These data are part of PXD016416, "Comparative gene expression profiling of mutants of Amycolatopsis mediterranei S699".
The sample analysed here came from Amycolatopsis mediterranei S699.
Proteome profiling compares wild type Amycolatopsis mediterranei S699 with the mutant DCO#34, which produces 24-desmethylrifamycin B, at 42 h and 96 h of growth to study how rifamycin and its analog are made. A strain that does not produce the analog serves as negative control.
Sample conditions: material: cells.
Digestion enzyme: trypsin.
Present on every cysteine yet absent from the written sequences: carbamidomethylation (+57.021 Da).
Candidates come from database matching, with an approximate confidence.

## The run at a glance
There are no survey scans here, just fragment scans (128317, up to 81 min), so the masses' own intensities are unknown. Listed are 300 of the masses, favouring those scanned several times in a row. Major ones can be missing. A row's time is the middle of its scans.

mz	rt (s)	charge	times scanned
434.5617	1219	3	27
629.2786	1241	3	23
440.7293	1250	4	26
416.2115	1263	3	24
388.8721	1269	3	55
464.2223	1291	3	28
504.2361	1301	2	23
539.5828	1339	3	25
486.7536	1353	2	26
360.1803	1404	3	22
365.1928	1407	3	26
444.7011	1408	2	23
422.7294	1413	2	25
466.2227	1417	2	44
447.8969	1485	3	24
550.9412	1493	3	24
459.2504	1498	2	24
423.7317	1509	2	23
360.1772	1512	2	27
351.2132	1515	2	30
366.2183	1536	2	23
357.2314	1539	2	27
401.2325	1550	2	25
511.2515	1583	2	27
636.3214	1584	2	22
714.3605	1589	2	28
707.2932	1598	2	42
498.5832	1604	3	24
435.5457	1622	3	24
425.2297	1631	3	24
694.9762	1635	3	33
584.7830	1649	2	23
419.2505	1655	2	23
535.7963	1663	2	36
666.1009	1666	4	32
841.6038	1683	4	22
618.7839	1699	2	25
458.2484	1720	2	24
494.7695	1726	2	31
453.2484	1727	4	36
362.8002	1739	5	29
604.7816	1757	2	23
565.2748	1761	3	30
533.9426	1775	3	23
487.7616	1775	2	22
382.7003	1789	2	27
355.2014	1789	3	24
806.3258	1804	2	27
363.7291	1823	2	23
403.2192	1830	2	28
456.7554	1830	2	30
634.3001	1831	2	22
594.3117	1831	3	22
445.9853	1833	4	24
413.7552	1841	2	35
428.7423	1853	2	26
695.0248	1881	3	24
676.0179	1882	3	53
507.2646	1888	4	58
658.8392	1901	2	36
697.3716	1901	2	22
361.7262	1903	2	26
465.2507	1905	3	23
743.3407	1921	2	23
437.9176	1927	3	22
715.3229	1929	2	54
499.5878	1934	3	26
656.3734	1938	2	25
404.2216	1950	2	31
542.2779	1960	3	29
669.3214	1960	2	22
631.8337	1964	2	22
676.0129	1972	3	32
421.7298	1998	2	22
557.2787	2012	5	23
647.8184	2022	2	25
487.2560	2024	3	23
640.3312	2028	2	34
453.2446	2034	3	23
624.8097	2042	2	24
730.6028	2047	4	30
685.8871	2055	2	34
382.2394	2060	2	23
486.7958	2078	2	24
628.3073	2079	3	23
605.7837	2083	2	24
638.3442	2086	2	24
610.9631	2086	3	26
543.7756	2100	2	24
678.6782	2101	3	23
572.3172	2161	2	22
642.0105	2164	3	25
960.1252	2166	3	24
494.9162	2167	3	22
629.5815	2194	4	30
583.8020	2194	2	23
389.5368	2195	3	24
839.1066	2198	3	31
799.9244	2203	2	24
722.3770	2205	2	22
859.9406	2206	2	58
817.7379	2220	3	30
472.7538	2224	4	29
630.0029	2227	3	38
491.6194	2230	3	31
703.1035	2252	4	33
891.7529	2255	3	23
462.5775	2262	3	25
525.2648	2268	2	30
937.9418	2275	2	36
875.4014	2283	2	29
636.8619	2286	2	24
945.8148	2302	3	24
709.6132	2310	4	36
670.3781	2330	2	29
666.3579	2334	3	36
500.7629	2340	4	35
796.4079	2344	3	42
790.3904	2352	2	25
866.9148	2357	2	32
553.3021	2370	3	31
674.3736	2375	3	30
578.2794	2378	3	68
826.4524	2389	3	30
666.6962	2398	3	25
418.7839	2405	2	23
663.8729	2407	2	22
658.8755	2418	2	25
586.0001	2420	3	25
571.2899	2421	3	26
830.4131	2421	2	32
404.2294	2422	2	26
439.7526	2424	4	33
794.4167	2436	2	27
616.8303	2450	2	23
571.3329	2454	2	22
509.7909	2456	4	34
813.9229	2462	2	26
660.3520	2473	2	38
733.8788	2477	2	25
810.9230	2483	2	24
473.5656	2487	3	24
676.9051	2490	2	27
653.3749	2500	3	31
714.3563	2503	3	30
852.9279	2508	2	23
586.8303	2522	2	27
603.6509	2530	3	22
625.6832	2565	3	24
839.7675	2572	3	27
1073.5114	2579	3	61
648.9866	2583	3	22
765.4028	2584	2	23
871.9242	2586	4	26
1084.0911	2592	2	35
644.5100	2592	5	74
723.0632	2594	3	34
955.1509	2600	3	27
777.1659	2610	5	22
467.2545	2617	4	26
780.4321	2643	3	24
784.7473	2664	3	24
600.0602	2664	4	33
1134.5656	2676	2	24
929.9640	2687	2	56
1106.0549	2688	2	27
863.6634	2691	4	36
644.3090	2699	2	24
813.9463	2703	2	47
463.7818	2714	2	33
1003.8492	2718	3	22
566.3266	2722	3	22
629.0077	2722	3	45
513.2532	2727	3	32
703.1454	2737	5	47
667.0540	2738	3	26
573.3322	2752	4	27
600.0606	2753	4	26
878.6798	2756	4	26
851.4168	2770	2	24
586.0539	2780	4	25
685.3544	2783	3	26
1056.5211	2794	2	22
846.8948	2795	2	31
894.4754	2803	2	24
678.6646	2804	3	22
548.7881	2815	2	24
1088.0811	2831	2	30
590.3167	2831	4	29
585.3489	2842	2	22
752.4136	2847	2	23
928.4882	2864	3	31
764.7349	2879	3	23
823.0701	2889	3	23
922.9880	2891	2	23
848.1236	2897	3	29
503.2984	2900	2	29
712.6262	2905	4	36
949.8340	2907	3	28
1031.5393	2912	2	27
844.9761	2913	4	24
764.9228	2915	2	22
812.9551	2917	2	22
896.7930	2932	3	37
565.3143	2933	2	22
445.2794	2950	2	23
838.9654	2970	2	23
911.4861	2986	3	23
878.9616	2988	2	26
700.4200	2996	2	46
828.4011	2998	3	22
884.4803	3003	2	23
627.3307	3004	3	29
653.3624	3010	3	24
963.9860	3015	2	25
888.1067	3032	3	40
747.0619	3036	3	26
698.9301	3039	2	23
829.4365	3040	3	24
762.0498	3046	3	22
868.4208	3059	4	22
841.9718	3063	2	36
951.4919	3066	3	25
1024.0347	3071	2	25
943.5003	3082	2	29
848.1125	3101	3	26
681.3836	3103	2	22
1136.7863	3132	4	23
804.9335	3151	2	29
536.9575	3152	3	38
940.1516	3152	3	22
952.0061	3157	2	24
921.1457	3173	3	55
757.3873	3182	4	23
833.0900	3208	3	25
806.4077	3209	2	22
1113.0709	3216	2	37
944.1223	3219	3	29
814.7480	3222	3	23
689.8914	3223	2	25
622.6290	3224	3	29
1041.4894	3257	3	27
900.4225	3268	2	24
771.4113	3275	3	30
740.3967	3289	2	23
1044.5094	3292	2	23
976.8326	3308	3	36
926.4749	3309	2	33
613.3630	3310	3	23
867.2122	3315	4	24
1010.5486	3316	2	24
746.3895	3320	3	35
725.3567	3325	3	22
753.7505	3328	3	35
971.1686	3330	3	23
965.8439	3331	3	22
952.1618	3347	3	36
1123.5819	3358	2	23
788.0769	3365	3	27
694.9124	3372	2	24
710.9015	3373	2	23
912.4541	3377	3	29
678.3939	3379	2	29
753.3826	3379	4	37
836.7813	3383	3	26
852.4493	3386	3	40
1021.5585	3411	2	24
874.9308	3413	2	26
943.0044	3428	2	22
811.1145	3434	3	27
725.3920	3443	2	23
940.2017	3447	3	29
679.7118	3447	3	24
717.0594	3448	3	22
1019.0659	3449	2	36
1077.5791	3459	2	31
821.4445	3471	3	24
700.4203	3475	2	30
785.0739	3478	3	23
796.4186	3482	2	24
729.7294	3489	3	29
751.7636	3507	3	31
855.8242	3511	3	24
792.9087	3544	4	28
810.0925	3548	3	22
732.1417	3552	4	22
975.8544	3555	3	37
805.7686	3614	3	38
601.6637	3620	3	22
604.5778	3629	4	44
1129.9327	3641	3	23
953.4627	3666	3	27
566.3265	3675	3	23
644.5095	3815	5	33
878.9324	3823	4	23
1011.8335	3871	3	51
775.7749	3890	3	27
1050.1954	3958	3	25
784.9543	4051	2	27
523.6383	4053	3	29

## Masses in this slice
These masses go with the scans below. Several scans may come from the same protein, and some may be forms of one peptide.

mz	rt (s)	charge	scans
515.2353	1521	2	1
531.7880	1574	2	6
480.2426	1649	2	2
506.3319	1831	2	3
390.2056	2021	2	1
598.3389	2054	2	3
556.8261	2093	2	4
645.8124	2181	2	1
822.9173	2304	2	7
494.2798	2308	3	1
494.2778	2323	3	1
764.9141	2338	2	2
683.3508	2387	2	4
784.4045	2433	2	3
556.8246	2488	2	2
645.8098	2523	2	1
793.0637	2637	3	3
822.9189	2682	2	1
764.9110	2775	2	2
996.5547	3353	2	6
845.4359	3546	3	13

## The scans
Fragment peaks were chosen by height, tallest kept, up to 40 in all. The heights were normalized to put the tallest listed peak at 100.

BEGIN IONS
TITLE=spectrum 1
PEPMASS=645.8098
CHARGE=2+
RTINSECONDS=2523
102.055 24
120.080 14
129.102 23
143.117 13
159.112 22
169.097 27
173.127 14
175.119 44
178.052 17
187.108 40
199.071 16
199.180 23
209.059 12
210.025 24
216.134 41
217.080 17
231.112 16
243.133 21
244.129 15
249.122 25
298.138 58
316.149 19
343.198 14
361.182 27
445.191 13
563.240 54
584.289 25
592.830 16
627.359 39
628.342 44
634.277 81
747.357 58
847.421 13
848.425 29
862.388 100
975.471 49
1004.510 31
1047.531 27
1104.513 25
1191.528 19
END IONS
Assignments: 175.119 = y1 +R; 361.182 = y3 +AD; 563.240 = y5 +SD; 634.277 = y6 +A; 747.357 = y7 +L; 862.388 = y8 +D; 975.471 = y9 +L; 1104.513 = y10 +E; 187.108 = b2 +VS; 316.149 = b3 +E; 169.097 = b2-H2O; 298.138 = b3-H2O; 159.112 = a2; 199.071 = SE-H2O internal; 217.080 = SE internal; 243.133 = EL internal; 445.191 = SELD internal; 102.055 = immonium E
Hits:
1) VSELDLASDADR, probability 99%
Protein: Amino acid adenylation domain-containing protein (RAM_32025, A0A9R0UBM1)

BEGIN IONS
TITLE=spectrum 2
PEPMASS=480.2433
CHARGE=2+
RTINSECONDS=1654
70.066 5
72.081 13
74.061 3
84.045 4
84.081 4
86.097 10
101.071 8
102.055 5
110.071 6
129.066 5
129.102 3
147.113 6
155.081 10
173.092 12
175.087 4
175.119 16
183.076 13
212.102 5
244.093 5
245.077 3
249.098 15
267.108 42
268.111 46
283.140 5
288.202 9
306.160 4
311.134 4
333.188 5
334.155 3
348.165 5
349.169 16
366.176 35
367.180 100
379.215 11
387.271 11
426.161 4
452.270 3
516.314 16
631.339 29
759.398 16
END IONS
Assignments: 175.119 = y1 +R; 288.202 = y2 +I; 387.271 = y3 +V; 516.314 = y4 +E; 631.339 = y5 +D; 759.398 = y7 +GA; 183.076 = b2-H2O; 311.134 = b4-H2O; 426.161 = b5-H2O; 102.055 = a1; 173.092 = a2; 244.093 = GAD internal; 72.081 = immonium V; 84.045 = immonium E-H2O; 86.097 = immonium L/I
Hits:
1) EAGADEVIR, probability 99%
Protein: NADPH:quinone reductase and related Zn-dependent oxidoreductase (RAM_14320, A0A9R0NVE0)

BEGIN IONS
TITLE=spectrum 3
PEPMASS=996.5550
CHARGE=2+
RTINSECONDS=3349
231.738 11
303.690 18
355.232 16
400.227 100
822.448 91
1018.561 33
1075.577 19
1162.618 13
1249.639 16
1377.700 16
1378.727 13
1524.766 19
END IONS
Assignments: 400.227 = y3 +PQR; 822.448 = y7; 1018.561 = y9 +PV; 1075.577 = y10 +G; 1162.618 = y11 +S; 1249.639 = y12 +S; 1377.700 = y14 +GA; 1524.766 = y15 +F; 355.232 = b4
Hits:
1) GLLALFGASSGPVPPLDPQR, probability 90%
Protein: NADPH:quinone reductase and related Zn-dependent oxidoreductase (RAM_14320, A0A9R0NVE0)

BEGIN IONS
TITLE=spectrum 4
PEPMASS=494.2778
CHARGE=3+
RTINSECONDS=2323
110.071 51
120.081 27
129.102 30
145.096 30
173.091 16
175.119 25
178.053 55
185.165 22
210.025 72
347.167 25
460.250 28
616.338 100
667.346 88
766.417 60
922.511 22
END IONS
Assignments: 175.119 = y1 +R; 347.167 = y3 +GD; 460.250 = y4 +L; 616.338 = y6 +GV; 667.346 = b7; 766.417 = b8 +V; 922.511 = b10 +VG
Hits:
1) AGVRPGEVVGVLGDR, probability 99%
Protein: Amino acid adenylation domain-containing protein (RAM_32025, A0A9R0UBM1)

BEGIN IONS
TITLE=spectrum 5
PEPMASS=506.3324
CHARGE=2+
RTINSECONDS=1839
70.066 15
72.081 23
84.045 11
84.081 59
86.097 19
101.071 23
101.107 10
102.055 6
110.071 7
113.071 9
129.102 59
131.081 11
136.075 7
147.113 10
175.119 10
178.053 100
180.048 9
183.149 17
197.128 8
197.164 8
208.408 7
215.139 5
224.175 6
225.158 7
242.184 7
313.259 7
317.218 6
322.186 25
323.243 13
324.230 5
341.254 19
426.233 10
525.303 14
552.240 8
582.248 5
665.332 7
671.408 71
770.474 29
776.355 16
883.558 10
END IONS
Assignments: 147.113 = y1 +K; 317.218 = y3 +AV; 671.408 = y7; 770.474 = y8 +V; 883.558 = y9 +L; 242.184 = b2 +KL; 341.254 = b3 +V; 129.102 = y1-H2O; 224.175 = b2-H2O; 225.158 = b2-NH3; 323.243 = b3-H2O; 324.230 = b3-NH3; 101.107 = a1; 313.259 = a3; 426.233 = PASVA internal; 525.303 = PASVAV internal; 70.066 = immonium P; 72.081 = immonium V; 84.081 = immonium K-NH3; 86.097 = immonium L/I
Hits:
1) KLVPASVAVK, probability 99%
Protein: NADPH:quinone reductase and related Zn-dependent oxidoreductase (RAM_14320, A0A9R0NVE0)

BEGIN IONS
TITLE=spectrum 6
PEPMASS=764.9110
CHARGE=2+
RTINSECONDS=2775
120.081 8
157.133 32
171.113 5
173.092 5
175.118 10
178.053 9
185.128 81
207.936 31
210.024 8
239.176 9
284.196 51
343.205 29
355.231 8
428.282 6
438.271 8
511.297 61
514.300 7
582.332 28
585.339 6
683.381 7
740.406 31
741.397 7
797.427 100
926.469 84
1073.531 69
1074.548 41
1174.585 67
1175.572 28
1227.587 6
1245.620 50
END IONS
Assignments: 175.118 = y1 +R; 343.205 = y3 +PA; 511.297 = y5 +PA; 582.332 = y6 +A; 683.381 = y7 +T; 740.406 = y8 +G; 797.427 = y9 +G; 926.469 = y10 +E; 1073.531 = y11 +F; 1174.585 = y12 +T; 1245.620 = y13 +A; 185.128 = b2 +AL; 284.196 = b3 +V; 355.231 = b4 +A; 1227.587 = y13-H2O; 438.271 = b5-H2O; 585.339 = b6-H2O; 157.133 = a2; 171.113 = VA internal; 173.092 = AT internal; 120.081 = immonium F
Hits:
1) ALVATFEGGTAPAPAR, probability 99%
Protein: Amino acid adenylation domain-containing protein (RAM_32025, A0A9R0UBM1)

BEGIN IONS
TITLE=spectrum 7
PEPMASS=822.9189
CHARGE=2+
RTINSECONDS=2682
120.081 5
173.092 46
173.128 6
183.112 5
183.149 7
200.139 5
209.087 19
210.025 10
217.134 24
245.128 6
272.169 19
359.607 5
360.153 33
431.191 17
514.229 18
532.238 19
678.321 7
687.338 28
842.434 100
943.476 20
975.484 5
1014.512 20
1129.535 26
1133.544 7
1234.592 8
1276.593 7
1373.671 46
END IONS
Assignments: 272.169 = y2 +PR; 842.434 = y8; 943.476 = y9 +T; 1014.512 = y10 +A; 1129.535 = y11 +D; 1276.593 = y12 +F; 687.338 = y13^2+ +P; 173.092 = b2 +TA; 1373.671 = b14; 678.321 = y13-H2O^2+; 217.134 = PF-CO internal; 245.128 = PF internal; 360.153 = PFD internal; 431.191 = PFDA internal; 532.238 = PFDAT internal; 120.081 = immonium F
Hits:
1) TAVPFDATPTAATEPR, probability 99%
Protein: Amino acid adenylation domain-containing protein (RAM_32025, A0A9R0UBM1)

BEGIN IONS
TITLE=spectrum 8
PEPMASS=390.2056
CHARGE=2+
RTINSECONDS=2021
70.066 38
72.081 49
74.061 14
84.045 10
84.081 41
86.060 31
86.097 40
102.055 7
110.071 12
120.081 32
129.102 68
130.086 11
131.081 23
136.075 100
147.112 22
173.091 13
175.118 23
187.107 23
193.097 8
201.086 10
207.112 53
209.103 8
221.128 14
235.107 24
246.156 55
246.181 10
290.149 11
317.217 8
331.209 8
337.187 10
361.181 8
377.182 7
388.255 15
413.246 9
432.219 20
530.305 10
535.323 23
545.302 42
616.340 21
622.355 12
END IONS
Assignments: 175.118 = y1 +R; 246.156 = y2 +A; 361.181 = y3 +D; 432.219 = y4 +A; 545.302 = y5 +L; 616.340 = y6 +A; 235.107 = b2 +YA; 207.112 = a2; 86.097 = immonium L/I; 136.075 = immonium Y
Hits:
1) YALADAR, probability 95%
Protein: NADPH:quinone reductase and related Zn-dependent oxidoreductase (RAM_14320, A0A9R0NVE0)

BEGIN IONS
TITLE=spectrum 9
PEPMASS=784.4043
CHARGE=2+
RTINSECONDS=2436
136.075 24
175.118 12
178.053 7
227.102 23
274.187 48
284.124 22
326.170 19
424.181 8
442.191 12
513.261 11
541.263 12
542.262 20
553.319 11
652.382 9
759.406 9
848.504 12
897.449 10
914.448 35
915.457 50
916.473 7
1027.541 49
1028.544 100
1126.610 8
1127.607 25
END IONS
Assignments: 175.118 = y1 +R; 274.187 = y2 +V; 914.448 = y8; 1027.541 = y9 +L; 1126.610 = y10 +V; 442.191 = b5; 541.263 = b6 +V; 424.181 = b5-H2O; 284.124 = GPE internal; 326.170 = PEV internal
Hits:
1) TGGPEVLEPAEVDVR, probability 90%
Protein: NADPH:quinone reductase and related Zn-dependent oxidoreductase (RAM_14320, A0A9R0NVE0)

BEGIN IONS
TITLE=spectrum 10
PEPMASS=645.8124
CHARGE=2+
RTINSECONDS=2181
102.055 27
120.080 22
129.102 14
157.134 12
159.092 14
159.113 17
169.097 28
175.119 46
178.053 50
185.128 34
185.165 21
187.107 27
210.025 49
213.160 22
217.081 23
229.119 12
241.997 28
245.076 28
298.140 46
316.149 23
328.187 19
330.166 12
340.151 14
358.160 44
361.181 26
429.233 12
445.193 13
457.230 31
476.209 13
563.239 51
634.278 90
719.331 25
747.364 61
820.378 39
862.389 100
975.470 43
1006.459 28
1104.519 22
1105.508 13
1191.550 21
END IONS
The same precursor as scan 1, but 6 min earlier. Recurring here: that scan's y1, y3, y5, y6, y7, y8, y9 and y10.
Assignments: 175.119 = y1 +R; 361.181 = y3 +AD; 476.209 = y4 +D; 563.239 = y5 +S; 634.278 = y6 +A; 747.364 = y7 +L; 862.389 = y8 +D; 975.470 = y9 +L; 1104.519 = y10 +E; 1191.550 = y11 +S; 187.107 = b2 +VS; 316.149 = b3 +E; 429.233 = b4 +L; 169.097 = b2-H2O; 298.140 = b3-H2O; 159.113 = a2; 157.134 = LA-CO internal; 185.128 = LA internal; 217.081 = SE internal; 229.119 = LD internal; 330.166 = SEL internal; 340.151 = ELD-H2O internal; 358.160 = ELD internal; 445.193 = SELD internal; 102.055 = immonium E
Hits:
1) VSELDLASDADR, probability 99%
Protein: Amino acid adenylation domain-containing protein (RAM_32025, A0A9R0UBM1)

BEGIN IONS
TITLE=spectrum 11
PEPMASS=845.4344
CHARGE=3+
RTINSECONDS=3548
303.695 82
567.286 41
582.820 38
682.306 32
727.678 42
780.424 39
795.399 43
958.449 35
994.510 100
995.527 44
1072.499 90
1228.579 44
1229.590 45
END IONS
Assignments: 567.286 = y4; 682.306 = y5 +D; 795.399 = y6 +I; 958.449 = y7 +Y; 1072.499 = y8 +N; 1228.579 = y10 +GV; 780.424 = b8; 994.510 = b10 +VD; 1229.590 = y10 isotope
Hits:
1) APQAGELLVDVAAAGVNYIDTYQR, probability 90%
Protein: NADPH:quinone reductase and related Zn-dependent oxidoreductase (RAM_14320, A0A9R0NVE0)

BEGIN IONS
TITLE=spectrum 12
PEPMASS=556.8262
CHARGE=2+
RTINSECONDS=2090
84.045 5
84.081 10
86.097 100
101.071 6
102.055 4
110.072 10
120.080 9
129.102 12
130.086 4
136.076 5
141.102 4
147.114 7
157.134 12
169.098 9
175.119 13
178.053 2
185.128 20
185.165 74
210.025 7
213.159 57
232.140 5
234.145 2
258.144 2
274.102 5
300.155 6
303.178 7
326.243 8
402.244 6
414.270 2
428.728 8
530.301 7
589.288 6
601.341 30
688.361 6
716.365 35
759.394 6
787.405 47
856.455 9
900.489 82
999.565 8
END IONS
Assignments: 175.119 = y1 +R; 232.140 = y2 +G; 303.178 = y3 +A; 402.244 = y4 +V; 530.301 = y5 +Q; 601.341 = y6 +A; 716.365 = y7 +D; 787.405 = y8 +A; 900.489 = y9 +L; 999.565 = y10 +V; 213.159 = b2 +IV; 326.243 = b3 +L; 185.165 = a2; 157.134 = LA-CO internal; 185.128 = LA internal; 300.155 = LAD internal; 84.045 = immonium Q-NH3; 86.097 = immonium L/I; 101.071 = immonium Q
Hits:
1) IVLADAQVAGR, probability 99%
Protein: Amino acid adenylation domain-containing protein (RAM_32025, A0A9R0UBM1)

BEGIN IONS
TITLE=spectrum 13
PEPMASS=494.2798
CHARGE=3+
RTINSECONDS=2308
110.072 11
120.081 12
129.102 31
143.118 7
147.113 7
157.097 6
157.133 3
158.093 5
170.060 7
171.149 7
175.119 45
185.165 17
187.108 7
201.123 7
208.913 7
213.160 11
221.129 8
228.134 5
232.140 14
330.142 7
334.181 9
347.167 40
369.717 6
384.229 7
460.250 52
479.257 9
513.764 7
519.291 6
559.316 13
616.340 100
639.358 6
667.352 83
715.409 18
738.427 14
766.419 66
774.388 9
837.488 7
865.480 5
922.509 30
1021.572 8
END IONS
The same precursor as scan 4 and at about the same time. The peaks in common include scan 4's b7, b8, b10, y1, y3, y4 and y6.
Assignments: 175.119 = y1 +R; 347.167 = y3 +GD; 460.250 = y4 +L; 559.316 = y5 +V; 616.340 = y6 +G; 715.409 = y7 +V; 228.134 = b3 +AGV; 667.352 = b7; 334.181 = b7^2+; 766.419 = b8 +V; 865.480 = b9 +V; 922.509 = b10 +G; 1021.572 = b11 +V; 158.093 = y1-NH3; 330.142 = y3-NH3; 232.140 = b5-H2O^2+; 639.358 = a7; 738.427 = a8; 837.488 = a9; 129.102 = GV-CO internal; 157.097 = GV internal; 185.165 = VL-CO internal; 213.160 = VL internal
Hits:
1) AGVRPGEVVGVLGDR, probability 99%
Protein: Amino acid adenylation domain-containing protein (RAM_32025, A0A9R0UBM1)

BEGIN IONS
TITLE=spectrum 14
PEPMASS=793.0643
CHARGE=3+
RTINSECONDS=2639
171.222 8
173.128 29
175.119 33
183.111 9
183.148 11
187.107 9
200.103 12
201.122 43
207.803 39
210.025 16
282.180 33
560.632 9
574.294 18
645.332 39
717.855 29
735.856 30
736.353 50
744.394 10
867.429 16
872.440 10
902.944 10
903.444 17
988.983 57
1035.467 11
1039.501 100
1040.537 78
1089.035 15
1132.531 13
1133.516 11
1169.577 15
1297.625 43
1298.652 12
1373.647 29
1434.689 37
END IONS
Assignments: 175.119 = y1 +R; 574.294 = y5; 645.332 = y6 +A; 744.394 = y7 +V; 1040.537 = y10 +PAQ; 1169.577 = y11 +E; 1297.625 = y13 +GA; 867.429 = y17^2+; 902.944 = y18^2+ +A; 988.983 = y20^2+ +GD; 1039.501 = y21^2+ +T; 1089.035 = y22^2+ +V; 1132.531 = y23^2+ +S; 201.122 = b2 +LS; 1434.689 = b15; 717.855 = b15^2+; 183.111 = b2-H2O; 282.180 = b3-H2O; 173.128 = a2; 187.107 = SV internal; 200.103 = AQ internal; 903.444 = y18^2+ isotope
Hits:
1) LSVTGDAAEVHGAEPAQVAGQVDR, probability 99%
Protein: Amino acid adenylation domain-containing protein (RAM_32025, A0A9R0UBM1)

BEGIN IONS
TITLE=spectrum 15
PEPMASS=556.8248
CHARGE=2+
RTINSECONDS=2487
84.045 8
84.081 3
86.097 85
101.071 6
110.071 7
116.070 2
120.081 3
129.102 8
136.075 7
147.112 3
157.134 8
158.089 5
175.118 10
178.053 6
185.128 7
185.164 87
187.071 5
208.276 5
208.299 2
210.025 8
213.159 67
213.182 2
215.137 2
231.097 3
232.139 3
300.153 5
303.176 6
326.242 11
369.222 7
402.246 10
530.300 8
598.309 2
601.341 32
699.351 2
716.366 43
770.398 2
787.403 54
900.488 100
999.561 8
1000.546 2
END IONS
Same precursor as scan 12, but 7 min later. Shared peaks include scan 12's y3, y4, y5, y6, y7, y8, y9 and y10.
Assignments: 175.118 = y1 +R; 232.139 = y2 +G; 303.176 = y3 +A; 402.246 = y4 +V; 530.300 = y5 +Q; 601.341 = y6 +A; 716.366 = y7 +D; 787.403 = y8 +A; 900.488 = y9 +L; 999.561 = y10 +V; 213.159 = b2 +IV; 326.242 = b3 +L; 185.164 = a2; 157.134 = LA-CO internal; 185.128 = LA internal; 187.071 = AD internal; 300.153 = LAD internal; 84.045 = immonium Q-NH3; 86.097 = immonium L/I; 101.071 = immonium Q
Hits:
1) IVLADAQVAGR, probability 99%
Protein: Amino acid adenylation domain-containing protein (RAM_32025, A0A9R0UBM1)

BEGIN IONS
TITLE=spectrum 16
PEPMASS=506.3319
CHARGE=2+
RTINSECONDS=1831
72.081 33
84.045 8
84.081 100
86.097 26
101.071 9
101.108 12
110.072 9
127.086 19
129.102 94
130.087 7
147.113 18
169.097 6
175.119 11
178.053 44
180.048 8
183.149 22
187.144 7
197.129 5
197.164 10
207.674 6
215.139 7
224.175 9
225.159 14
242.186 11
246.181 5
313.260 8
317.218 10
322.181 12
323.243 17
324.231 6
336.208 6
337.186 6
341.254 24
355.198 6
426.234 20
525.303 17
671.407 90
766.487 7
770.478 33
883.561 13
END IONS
Same precursor as scan 5 and at about the same time. Shared peaks include scan 5's b2, b3, y1, y3, y7, y8 and y9.
Assignments: 147.113 = y1 +K; 246.181 = y2 +V; 317.218 = y3 +A; 671.407 = y7; 336.208 = y7^2+; 770.478 = y8 +V; 883.561 = y9 +L; 242.186 = b2 +KL; 341.254 = b3 +V; 766.487 = b8; 129.102 = y1-H2O; 130.087 = y1-NH3; 224.175 = b2-H2O; 225.159 = b2-NH3; 323.243 = b3-H2O; 324.231 = b3-NH3; 101.108 = a1; 313.260 = a3; 169.097 = PA internal; 197.129 = VP internal; 355.198 = VPAS internal; 426.234 = PASVA internal; 525.303 = PASVAV internal; 72.081 = immonium V; 84.081 = immonium K-NH3; 86.097 = immonium L/I
Hits:
1) KLVPASVAVK, probability 99%
Protein: NADPH:quinone reductase and related Zn-dependent oxidoreductase (RAM_14320, A0A9R0NVE0)

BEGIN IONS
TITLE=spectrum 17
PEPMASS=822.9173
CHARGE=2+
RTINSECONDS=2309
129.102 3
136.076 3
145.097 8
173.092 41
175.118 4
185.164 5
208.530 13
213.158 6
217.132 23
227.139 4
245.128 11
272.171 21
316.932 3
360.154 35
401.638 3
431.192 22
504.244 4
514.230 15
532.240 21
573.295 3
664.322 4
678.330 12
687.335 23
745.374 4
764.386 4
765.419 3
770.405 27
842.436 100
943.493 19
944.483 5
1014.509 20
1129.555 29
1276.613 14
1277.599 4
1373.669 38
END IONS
The same precursor as scan 7, but 6 min earlier. Recurring here: scan 7's b14, y2, y8, y9, y10, y11, y12 and y13^2+.
Assignments: 175.118 = y1 +R; 272.171 = y2 +P; 573.295 = y5 +ATE; 745.374 = y7 +TA; 842.436 = y8 +P; 943.493 = y9 +T; 1014.509 = y10 +A; 1129.555 = y11 +D; 1276.613 = y12 +F; 687.335 = y13^2+ +P; 173.092 = b2 +TA; 1373.669 = b14; 678.330 = y13-H2O^2+; 145.097 = a2; 217.132 = PF-CO internal; 245.128 = PF internal; 360.154 = PFD internal; 431.192 = PFDA internal; 532.240 = PFDAT internal
Hits:
1) TAVPFDATPTAATEPR, probability 99%
Protein: Amino acid adenylation domain-containing protein (RAM_32025, A0A9R0UBM1)

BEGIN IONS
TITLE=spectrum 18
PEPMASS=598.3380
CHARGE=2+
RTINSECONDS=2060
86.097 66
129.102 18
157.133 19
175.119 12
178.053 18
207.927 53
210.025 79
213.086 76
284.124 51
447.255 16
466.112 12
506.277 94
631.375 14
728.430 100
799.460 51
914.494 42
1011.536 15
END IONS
Assignments: 447.255 = y5; 631.375 = y7 +AL; 728.430 = y8 +P; 799.460 = y9 +A; 914.494 = y10 +D; 1011.536 = y11 +P; 506.277 = y11^2+; 129.102 = y1-H2O; 157.133 = a2; 213.086 = PD internal; 284.124 = APD internal; 86.097 = immonium L/I
Hits:
1) LAPDAPALTAAGK, probability 99%
Protein: Amino acid adenylation domain-containing protein (RAM_32025, A0A9R0UBM1)

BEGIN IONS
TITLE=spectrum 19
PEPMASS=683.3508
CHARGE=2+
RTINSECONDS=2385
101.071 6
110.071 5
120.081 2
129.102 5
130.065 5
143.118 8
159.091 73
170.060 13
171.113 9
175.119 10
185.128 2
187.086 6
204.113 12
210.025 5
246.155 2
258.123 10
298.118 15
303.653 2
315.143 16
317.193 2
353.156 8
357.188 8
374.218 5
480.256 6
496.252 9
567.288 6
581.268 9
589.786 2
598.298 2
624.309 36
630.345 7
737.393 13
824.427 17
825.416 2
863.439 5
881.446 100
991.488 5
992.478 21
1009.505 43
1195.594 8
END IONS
Assignments: 175.119 = y1 +R; 246.155 = y2 +A; 317.193 = y3 +A; 480.256 = y4 +Y; 567.288 = y5 +S; 624.309 = y6 +G; 737.393 = y7 +I; 824.427 = y8 +S; 881.446 = y9 +G; 1009.505 = y10 +Q; 1195.594 = y11 +W; 598.298 = y11^2+; 171.113 = b2 +VA; 357.188 = b3 +W; 303.653 = y6-H2O^2+; 863.439 = y9-H2O; 991.488 = y10-H2O; 992.478 = y10-NH3; 496.252 = y10-H2O^2+; 589.786 = y11-NH3^2+; 143.118 = a2; 258.123 = AW internal; 315.143 = WQ internal; 101.071 = immonium Q; 159.091 = immonium W
Hits:
1) VAWQGSIGSYAAR, probability 99%
Protein: NADPH:quinone reductase and related Zn-dependent oxidoreductase (RAM_14320, A0A9R0NVE0)

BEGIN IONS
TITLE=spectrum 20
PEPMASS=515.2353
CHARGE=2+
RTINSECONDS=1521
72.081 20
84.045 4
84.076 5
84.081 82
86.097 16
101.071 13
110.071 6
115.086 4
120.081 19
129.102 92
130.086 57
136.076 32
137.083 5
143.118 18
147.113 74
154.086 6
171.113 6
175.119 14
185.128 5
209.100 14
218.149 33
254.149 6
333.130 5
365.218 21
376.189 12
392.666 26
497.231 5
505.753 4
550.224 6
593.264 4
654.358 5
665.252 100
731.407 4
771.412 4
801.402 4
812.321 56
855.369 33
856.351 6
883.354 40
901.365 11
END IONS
Assignments: 147.113 = y1 +K; 218.149 = y2 +A; 365.218 = y3 +F; 376.189 = y6^2+ +RDD; 550.224 = b4; 665.252 = b5 +D; 333.130 = b5^2+; 812.321 = b6 +F; 883.354 = b7 +A; 129.102 = y1-H2O; 130.086 = y1-NH3; 84.081 = immonium K-NH3; 120.081 = immonium F; 136.076 = immonium Y
Hits:
1) YDRDDFAK, probability 99%
Protein: NADPH:quinone reductase and related Zn-dependent oxidoreductase (RAM_14320, A0A9R0NVE0)

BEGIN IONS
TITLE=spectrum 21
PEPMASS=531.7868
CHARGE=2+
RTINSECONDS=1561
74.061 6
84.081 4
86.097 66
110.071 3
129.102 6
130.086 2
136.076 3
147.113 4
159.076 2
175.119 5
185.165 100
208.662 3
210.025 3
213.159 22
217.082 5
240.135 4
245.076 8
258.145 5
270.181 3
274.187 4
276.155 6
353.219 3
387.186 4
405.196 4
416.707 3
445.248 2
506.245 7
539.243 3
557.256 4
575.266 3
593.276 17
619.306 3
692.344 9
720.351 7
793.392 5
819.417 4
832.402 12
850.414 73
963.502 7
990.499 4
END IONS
Assignments: 147.113 = y1 +K; 276.155 = y2 +E; 405.196 = y3 +E; 506.245 = y4 +T; 593.276 = y5 +S; 692.344 = y6 +V; 793.392 = y7 +T; 850.414 = y8 +G; 963.502 = y9 +I; 213.159 = b2 +VI; 270.181 = b3 +G; 129.102 = y1-H2O; 130.086 = y1-NH3; 258.145 = y2-H2O; 387.186 = y3-H2O; 575.266 = y5-H2O; 832.402 = y8-H2O; 416.707 = y8-H2O^2+; 353.219 = b4-H2O; 185.165 = a2; 159.076 = GT internal; 74.061 = immonium T; 84.081 = immonium K-NH3; 86.097 = immonium L/I
Hits:
1) VIGTVSTEEK, probability 99%
Protein: NADPH:quinone reductase and related Zn-dependent oxidoreductase (RAM_14320, A0A9R0NVE0)

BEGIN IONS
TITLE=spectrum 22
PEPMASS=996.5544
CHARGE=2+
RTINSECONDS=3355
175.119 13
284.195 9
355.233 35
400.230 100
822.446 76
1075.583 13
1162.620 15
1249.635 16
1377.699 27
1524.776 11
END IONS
Same precursor as scan 3 and at about the same time. The peaks in common include that scan's b4, y3, y7, y10, y11, y12, y14 and y15.
Assignments: 175.119 = y1 +R; 400.230 = y3 +PQ; 822.446 = y7; 1075.583 = y10 +GPV; 1162.620 = y11 +S; 1249.635 = y12 +S; 1377.699 = y14 +GA; 1524.776 = y15 +F; 284.195 = b3 +GLL; 355.233 = b4 +A
Hits:
1) GLLALFGASSGPVPPLDPQR, probability 99%
Protein: NADPH:quinone reductase and related Zn-dependent oxidoreductase (RAM_14320, A0A9R0NVE0)

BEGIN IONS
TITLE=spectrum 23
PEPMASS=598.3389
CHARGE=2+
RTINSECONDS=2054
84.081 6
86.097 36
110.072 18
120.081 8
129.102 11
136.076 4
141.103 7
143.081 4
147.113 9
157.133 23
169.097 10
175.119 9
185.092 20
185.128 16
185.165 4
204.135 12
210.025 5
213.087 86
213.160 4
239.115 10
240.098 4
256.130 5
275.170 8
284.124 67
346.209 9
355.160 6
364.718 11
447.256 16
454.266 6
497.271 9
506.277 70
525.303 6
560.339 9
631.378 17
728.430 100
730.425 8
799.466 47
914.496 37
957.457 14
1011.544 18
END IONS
The same precursor as scan 18 and at about the same time. Shared peaks include scan 18's y5, y7, y8, y9, y10, y11 and y11^2+.
Assignments: 147.113 = y1 +K; 204.135 = y2 +G; 275.170 = y3 +A; 346.209 = y4 +A; 447.256 = y5 +T; 560.339 = y6 +L; 631.378 = y7 +A; 728.430 = y8 +P; 364.718 = y8^2+; 799.466 = y9 +A; 914.496 = y10 +D; 1011.544 = y11 +P; 506.277 = y11^2+; 185.128 = b2 +LA; 129.102 = y1-H2O; 497.271 = y11-H2O^2+; 157.133 = a2; 141.103 = AP-CO internal; 143.081 = AA internal; 169.097 = AP internal; 185.092 = PD-CO internal; 213.087 = PD internal; 284.124 = APD internal; 355.160 = APDA internal; 454.266 = PALTA internal; 525.303 = PALTAA internal; 84.081 = immonium K-NH3; 86.097 = immonium L/I
Hits:
1) LAPDAPALTAAGK, probability 99%
Protein: Amino acid adenylation domain-containing protein (RAM_32025, A0A9R0UBM1)

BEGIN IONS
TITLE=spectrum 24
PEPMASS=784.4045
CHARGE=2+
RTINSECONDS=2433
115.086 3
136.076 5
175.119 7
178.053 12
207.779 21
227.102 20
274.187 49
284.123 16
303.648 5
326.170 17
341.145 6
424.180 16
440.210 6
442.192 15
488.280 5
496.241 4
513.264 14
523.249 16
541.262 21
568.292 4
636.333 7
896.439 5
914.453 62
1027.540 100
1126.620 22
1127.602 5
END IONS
The same precursor as scan 9 and at about the same time. The peaks in common include scan 9's b5, b6, y1, y2, y8, y9 and y10.
Assignments: 175.119 = y1 +R; 274.187 = y2 +V; 488.280 = y4 +VD; 914.453 = y8; 1027.540 = y9 +L; 1126.620 = y10 +V; 442.192 = b5; 541.262 = b6 +V; 896.439 = y8-H2O; 424.180 = b5-H2O; 523.249 = b6-H2O; 636.333 = b7-H2O; 513.264 = a6; 227.102 = PE internal; 284.123 = GPE internal; 326.170 = PEV internal; 341.145 = GGPE internal; 568.292 = PEVLE internal
Hits:
1) TGGPEVLEPAEVDVR, probability 90%
Protein: NADPH:quinone reductase and related Zn-dependent oxidoreductase (RAM_14320, A0A9R0NVE0)

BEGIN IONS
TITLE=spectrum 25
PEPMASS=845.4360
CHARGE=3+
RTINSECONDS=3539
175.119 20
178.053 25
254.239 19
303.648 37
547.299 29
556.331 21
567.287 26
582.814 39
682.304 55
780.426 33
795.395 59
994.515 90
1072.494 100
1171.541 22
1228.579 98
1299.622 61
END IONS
Same precursor as scan 11 and at about the same time. Shared peaks include scan 11's b8, b10, y4, y5, y6, y8 and y10.
Assignments: 175.119 = y1 +R; 567.287 = y4 +TYQ; 682.304 = y5 +D; 795.395 = y6 +I; 1072.494 = y8 +NY; 1228.579 = y10 +GV; 1299.622 = y11 +A; 780.426 = b8; 994.515 = b10 +VD
Hits:
1) APQAGELLVDVAAAGVNYIDTYQR, probability 90%
Protein: NADPH:quinone reductase and related Zn-dependent oxidoreductase (RAM_14320, A0A9R0NVE0)

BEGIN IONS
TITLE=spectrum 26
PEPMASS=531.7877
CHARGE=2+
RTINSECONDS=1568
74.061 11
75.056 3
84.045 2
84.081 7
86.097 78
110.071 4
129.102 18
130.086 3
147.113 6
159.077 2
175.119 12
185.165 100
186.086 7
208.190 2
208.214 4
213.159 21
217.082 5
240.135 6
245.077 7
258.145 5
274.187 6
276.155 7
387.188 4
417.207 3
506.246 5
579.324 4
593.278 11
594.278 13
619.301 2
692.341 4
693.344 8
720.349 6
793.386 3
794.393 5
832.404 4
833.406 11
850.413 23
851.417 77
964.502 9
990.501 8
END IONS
Same precursor as scan 21 and at about the same time. The peaks in common include that scan's b2, y1, y2, y4, y5, y6, y7 and y8.
Assignments: 147.113 = y1 +K; 276.155 = y2 +E; 506.246 = y4 +TE; 593.278 = y5 +S; 692.341 = y6 +V; 793.386 = y7 +T; 850.413 = y8 +G; 213.159 = b2 +VI; 129.102 = y1-H2O; 130.086 = y1-NH3; 258.145 = y2-H2O; 387.188 = y3-H2O; 832.404 = y8-H2O; 185.165 = a2; 159.077 = GT internal; 74.061 = immonium T; 84.045 = immonium E-H2O; 84.081 = immonium K-NH3; 86.097 = immonium L/I
Hits:
1) VIGTVSTEEK, probability 99%
Protein: NADPH:quinone reductase and related Zn-dependent oxidoreductase (RAM_14320, A0A9R0NVE0)

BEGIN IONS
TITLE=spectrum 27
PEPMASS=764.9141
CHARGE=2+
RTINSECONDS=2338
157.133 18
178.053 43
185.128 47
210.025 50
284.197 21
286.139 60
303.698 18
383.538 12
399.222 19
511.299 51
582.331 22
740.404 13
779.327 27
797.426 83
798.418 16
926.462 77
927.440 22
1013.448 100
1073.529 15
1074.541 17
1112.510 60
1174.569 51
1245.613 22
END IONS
Same precursor as scan 6, but 7 min earlier. Recurring here: scan 6's y5, y6, y8, y9, y10, y11, y12 and y13.
Assignments: 511.299 = y5; 582.331 = y6 +A; 740.404 = y8 +GT; 797.426 = y9 +G; 399.222 = y9^2+; 926.462 = y10 +E; 1073.529 = y11 +F; 1174.569 = y12 +T; 1245.613 = y13 +A; 185.128 = b2 +AL; 284.197 = b3 +V; 157.133 = a2; 1074.541 = y11 isotope
Hits:
1) ALVATFEGGTAPAPAR, probability 90%
Protein: Amino acid adenylation domain-containing protein (RAM_32025, A0A9R0UBM1)

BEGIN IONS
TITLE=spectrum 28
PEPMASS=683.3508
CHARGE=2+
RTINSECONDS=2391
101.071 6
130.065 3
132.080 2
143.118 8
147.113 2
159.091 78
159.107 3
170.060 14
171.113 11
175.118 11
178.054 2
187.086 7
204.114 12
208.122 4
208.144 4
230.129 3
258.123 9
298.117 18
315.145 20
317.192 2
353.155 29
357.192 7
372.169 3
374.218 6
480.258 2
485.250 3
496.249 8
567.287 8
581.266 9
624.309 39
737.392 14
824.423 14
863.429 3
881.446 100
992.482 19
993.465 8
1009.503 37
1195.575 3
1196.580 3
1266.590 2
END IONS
Same precursor as scan 19 and at about the same time. Shared peaks include that scan's y4, y5, y6, y7, y8, y9, y10 and y11.
Assignments: 175.118 = y1 +R; 317.192 = y3 +AA; 480.258 = y4 +Y; 567.287 = y5 +S; 624.309 = y6 +G; 737.392 = y7 +I; 824.423 = y8 +S; 881.446 = y9 +G; 1009.503 = y10 +Q; 1195.575 = y11 +W; 171.113 = b2 +VA; 357.192 = b3 +W; 485.250 = b4 +Q; 863.429 = y9-H2O; 992.482 = y10-NH3; 496.249 = y10-H2O^2+; 143.118 = a2; 230.129 = AW-CO internal; 258.123 = AW internal; 315.145 = WQ internal; 372.169 = WQG internal; 101.071 = immonium Q; 159.091 = immonium W; 1196.580 = y11 isotope
Hits:
1) VAWQGSIGSYAAR, probability 99%
Protein: NADPH:quinone reductase and related Zn-dependent oxidoreductase (RAM_14320, A0A9R0NVE0)

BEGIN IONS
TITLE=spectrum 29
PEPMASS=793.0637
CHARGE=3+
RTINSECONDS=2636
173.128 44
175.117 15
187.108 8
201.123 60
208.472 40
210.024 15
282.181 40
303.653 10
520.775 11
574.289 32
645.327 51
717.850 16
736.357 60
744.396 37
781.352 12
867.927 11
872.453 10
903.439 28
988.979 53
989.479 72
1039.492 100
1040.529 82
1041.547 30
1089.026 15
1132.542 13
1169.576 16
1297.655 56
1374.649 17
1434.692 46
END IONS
Same precursor as scan 14 and at about the same time. Recurring here: that scan's y6, y7, y10, y11, y20^2+, y21^2+, y22^2+ and y23^2+.
Assignments: 175.117 = y1 +R; 574.289 = y5; 645.327 = y6 +A; 744.396 = y7 +V; 872.453 = y8 +Q; 1040.529 = y10 +PA; 520.775 = y10^2+; 1169.576 = y11 +E; 1297.655 = y13 +GA; 988.979 = y20^2+; 1039.492 = y21^2+ +T; 1089.026 = y22^2+ +V; 1132.542 = y23^2+ +S; 201.123 = b2 +LS; 1434.692 = b15; 717.850 = b15^2+; 282.181 = b3-H2O; 173.128 = a2; 187.108 = SV internal; 989.479 = y20^2+ isotope
Hits:
1) LSVTGDAAEVHGAEPAQVAGQVDR, probability 99%
Protein: Amino acid adenylation domain-containing protein (RAM_32025, A0A9R0UBM1)

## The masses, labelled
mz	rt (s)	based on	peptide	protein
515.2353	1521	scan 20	YDRDDFAK	NADPH:quinone reductase and related Zn-dependent oxidoreductase (A0A9R0NVE0)
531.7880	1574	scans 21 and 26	VIGTVSTEEK	NADPH:quinone reductase and related Zn-dependent oxidoreductase (A0A9R0NVE0)
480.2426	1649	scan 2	EAGADEVIR	NADPH:quinone reductase and related Zn-dependent oxidoreductase (A0A9R0NVE0)
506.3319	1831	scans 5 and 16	KLVPASVAVK	NADPH:quinone reductase and related Zn-dependent oxidoreductase (A0A9R0NVE0)
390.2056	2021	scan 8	YALADAR	NADPH:quinone reductase and related Zn-dependent oxidoreductase (A0A9R0NVE0)
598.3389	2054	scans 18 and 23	LAPDAPALTAAGK	Amino acid adenylation domain-containing protein (A0A9R0UBM1)
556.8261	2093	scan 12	IVLADAQVAGR	Amino acid adenylation domain-containing protein (A0A9R0UBM1)
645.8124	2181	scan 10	VSELDLASDADR	Amino acid adenylation domain-containing protein (A0A9R0UBM1)
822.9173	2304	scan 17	TAVPFDATPTAATEPR	Amino acid adenylation domain-containing protein (A0A9R0UBM1)
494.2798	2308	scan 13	AGVRPGEVVGVLGDR	Amino acid adenylation domain-containing protein (A0A9R0UBM1)
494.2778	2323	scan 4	AGVRPGEVVGVLGDR	Amino acid adenylation domain-containing protein (A0A9R0UBM1)
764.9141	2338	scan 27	ALVATFEGGTAPAPAR	Amino acid adenylation domain-containing protein (A0A9R0UBM1)
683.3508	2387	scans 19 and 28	VAWQGSIGSYAAR	NADPH:quinone reductase and related Zn-dependent oxidoreductase (A0A9R0NVE0)
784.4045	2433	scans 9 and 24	TGGPEVLEPAEVDVR	NADPH:quinone reductase and related Zn-dependent oxidoreductase (A0A9R0NVE0)
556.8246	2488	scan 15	IVLADAQVAGR	Amino acid adenylation domain-containing protein (A0A9R0UBM1)
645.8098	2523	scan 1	VSELDLASDADR	Amino acid adenylation domain-containing protein (A0A9R0UBM1)
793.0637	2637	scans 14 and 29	LSVTGDAAEVHGAEPAQVAGQVDR	Amino acid adenylation domain-containing protein (A0A9R0UBM1)
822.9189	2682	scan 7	TAVPFDATPTAATEPR	Amino acid adenylation domain-containing protein (A0A9R0UBM1)
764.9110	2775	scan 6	ALVATFEGGTAPAPAR	Amino acid adenylation domain-containing protein (A0A9R0UBM1)
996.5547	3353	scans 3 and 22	GLLALFGASSGPVPPLDPQR	NADPH:quinone reductase and related Zn-dependent oxidoreductase (A0A9R0NVE0)
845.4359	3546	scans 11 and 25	APQAGELLVDVAAAGVNYIDTYQR	NADPH:quinone reductase and related Zn-dependent oxidoreductase (A0A9R0NVE0)

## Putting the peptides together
- Scans 1, 4, 6, 7, 10, 12, 13, 14, 15, 17, 18, 23, 27 and 29: 7 peptides of Amino acid adenylation domain-containing protein (RAM_32025, A0A9R0UBM1). These scans cover residues 79-102, 115-142, 154-166, 187-201, 242-252 and 258-273 of its 775 residues.
- Scans 2, 3, 5, 8, 9, 11, 16, 19, 20, 21, 22, 24, 25, 26 and 28: 9 peptides of NADPH:quinone reductase and related Zn-dependent oxidoreductase (RAM_14320, A0A9R0NVE0). These scans cover residues 6-44, 79-101, 161-170, 176-192, 226-245 and 293-299 of its 318 residues.